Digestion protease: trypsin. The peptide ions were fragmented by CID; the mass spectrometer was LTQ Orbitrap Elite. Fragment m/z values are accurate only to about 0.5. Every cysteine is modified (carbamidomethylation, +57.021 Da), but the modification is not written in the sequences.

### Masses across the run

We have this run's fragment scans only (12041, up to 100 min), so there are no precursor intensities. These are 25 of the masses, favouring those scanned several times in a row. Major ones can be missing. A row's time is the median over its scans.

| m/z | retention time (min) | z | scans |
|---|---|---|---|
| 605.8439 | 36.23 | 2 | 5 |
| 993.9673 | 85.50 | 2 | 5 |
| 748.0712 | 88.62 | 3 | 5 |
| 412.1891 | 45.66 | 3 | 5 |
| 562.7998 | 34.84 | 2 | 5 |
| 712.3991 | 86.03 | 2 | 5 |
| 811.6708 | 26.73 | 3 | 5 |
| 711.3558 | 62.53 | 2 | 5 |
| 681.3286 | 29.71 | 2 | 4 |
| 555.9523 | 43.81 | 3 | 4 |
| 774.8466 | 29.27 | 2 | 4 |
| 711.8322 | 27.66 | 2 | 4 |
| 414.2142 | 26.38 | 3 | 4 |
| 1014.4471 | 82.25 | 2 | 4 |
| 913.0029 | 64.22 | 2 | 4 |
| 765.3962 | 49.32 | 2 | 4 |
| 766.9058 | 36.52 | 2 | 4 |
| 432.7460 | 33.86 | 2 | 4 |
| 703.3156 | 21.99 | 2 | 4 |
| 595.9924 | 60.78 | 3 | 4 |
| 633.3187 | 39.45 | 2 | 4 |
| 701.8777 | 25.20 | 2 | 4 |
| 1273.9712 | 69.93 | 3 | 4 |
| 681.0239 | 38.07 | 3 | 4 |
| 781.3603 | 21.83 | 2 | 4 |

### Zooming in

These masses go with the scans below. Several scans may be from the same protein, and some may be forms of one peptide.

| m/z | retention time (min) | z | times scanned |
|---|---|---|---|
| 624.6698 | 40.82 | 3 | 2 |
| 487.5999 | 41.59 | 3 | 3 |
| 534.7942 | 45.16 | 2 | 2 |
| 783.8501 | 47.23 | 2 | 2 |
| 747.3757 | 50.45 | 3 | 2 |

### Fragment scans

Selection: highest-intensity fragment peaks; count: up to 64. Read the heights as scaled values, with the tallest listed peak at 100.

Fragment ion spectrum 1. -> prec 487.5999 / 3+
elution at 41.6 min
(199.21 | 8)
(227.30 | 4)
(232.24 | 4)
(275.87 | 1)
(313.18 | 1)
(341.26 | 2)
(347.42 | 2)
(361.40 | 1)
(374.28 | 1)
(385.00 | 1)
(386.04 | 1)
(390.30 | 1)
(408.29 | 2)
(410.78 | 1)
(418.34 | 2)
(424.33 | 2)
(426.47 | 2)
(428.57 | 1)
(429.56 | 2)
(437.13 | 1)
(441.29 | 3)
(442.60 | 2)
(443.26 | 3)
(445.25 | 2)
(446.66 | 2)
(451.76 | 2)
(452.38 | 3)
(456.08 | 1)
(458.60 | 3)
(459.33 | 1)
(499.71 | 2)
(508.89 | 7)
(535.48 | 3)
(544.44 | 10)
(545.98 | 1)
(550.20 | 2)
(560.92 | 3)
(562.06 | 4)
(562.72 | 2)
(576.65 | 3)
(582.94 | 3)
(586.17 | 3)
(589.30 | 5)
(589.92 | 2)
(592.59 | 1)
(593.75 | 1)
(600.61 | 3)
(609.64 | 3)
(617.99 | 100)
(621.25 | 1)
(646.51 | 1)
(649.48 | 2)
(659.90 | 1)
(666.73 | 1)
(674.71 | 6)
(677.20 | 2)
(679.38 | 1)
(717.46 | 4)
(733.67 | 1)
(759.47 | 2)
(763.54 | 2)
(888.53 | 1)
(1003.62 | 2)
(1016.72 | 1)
Possible sequences:
* IIGGGM(ox)PVGAFGGRR (0.65)
* none of these (0.35)
Fragment assignments:
560.92 y(11)^2
589.30 y(12)^2
617.99 y(13)^2
227.30 b(2)
508.89 b(11)^2
199.21 a(2)

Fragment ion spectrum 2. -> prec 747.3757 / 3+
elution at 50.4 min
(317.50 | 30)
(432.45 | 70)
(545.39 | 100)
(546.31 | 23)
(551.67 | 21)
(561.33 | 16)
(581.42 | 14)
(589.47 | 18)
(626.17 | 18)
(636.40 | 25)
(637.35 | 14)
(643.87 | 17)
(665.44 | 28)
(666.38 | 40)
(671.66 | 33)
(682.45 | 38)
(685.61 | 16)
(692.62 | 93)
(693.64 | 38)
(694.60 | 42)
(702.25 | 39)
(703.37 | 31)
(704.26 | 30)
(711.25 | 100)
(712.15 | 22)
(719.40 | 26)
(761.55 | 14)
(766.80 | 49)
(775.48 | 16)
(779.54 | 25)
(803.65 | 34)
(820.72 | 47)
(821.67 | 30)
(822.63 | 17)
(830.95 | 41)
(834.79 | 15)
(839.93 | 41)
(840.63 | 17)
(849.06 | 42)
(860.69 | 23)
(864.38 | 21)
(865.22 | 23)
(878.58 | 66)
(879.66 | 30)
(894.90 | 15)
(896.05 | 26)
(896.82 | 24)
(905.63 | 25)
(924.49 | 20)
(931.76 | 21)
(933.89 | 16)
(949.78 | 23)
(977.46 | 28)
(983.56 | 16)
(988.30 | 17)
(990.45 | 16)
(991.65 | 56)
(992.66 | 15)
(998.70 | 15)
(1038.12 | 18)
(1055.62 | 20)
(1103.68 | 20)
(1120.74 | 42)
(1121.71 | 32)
Possible sequences:
* ESYDVLIVGSGPSGAAAAVYSAR (0.90)
Fragment assignments:
666.38 y(6)
879.66 y(9)
589.47 y(13)^2
711.25 y(16)^2
1103.68 y(12)-17
1120.74 y(12) or b(11)

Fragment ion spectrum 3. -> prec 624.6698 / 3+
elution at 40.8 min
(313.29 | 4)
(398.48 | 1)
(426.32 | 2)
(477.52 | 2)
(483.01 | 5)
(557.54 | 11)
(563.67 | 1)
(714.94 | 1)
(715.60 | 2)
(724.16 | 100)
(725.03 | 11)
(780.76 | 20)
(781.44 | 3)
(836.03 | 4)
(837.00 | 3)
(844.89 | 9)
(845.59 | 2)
Possible sequences:
* ALRYFATMPPLDAHLR (0.60)
* none of these (0.40)
Fragment assignments:
844.89 y(14)^2
557.54 y(14)-18^3
715.60 b(13)-18^2
313.29 a(3)
724.16 y(6) or b(13)^2

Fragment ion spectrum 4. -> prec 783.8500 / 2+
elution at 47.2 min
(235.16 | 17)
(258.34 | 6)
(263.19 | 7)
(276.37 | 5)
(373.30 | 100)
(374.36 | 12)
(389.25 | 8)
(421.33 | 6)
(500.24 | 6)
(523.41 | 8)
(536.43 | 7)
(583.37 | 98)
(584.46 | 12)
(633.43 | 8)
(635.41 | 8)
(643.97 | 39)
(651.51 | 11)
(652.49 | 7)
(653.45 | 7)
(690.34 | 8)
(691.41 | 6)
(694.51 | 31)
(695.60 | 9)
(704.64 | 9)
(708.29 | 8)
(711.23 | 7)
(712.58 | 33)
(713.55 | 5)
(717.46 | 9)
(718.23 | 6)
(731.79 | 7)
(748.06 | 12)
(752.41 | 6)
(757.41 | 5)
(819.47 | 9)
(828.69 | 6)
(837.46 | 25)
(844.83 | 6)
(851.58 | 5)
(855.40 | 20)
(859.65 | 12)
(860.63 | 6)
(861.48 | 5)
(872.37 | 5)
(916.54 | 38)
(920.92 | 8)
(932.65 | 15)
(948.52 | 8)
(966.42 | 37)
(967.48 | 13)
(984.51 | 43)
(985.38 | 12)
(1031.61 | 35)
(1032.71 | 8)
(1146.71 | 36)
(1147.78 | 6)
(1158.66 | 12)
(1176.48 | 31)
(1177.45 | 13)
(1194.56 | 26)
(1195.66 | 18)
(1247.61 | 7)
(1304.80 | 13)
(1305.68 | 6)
Possible sequences:
* (ac)-M(ox)SMQDPIADMLTR (0.50)
* (ac)-MSM(ox)QDPIADMLTR (0.30)
* (ac)-MSMQDPIADM(ox)LTR (0.10)
The peaks do not settle the modification site.
Fragment assignments (top candidate):
276.37 y(2)
389.25 y(3)
635.41 y(5)
819.47 y(7)
916.54 y(8)
1031.61 y(9)
536.43 b(4)
651.51 b(5)
932.65 b(8)
258.34 y(2)-18
633.43 b(5)-18
1032.71 y(9) 13C

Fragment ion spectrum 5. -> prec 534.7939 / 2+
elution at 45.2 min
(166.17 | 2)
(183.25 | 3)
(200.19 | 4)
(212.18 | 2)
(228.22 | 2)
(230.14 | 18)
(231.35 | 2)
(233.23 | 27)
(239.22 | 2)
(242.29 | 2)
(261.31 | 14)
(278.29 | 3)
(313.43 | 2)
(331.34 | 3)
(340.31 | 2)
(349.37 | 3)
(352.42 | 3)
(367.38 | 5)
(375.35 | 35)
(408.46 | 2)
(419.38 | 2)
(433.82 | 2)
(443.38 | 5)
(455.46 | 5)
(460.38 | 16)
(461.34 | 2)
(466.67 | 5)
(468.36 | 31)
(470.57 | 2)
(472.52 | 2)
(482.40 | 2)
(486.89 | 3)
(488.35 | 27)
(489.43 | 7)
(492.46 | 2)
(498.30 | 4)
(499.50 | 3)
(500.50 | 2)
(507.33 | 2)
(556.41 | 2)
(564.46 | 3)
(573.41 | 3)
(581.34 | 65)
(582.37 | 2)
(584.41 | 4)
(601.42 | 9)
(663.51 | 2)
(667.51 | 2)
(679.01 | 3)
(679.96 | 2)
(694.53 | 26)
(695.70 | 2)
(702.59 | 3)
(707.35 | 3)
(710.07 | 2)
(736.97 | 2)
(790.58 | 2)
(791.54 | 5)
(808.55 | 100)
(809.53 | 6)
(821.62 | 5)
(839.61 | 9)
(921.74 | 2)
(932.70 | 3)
Possible sequences:
* QTHTLIAQ(deam)R (0.95)
Fragment assignments:
375.35 y(3)
488.35 y(4)
601.42 y(5)
702.59 y(6)
839.61 y(7)
230.14 b(2)
367.38 b(3)
468.36 b(4)
581.34 b(5)
694.53 b(6)
584.41 y(5)-17
821.62 y(7)-18
212.18 b(2)-18
349.37 b(3)-18
564.46 b(5)-17
489.43 y(4) 13C
582.37 b(5) 13C
695.70 b(6) 13C

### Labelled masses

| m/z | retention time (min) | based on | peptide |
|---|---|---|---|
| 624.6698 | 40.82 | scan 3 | ALRYFATMPPLDAHLR (uncertain) |
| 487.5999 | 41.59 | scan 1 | IIGGGM(ox)PVGAFGGRR (uncertain) |
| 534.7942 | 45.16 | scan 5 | QTHTLIAQ(deam)R |
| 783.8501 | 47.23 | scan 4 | (ac)-M(ox)SMQDPIADMLTR (site uncertain) |
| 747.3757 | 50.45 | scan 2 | ESYDVLIVGSGPSGAAAAVYSAR |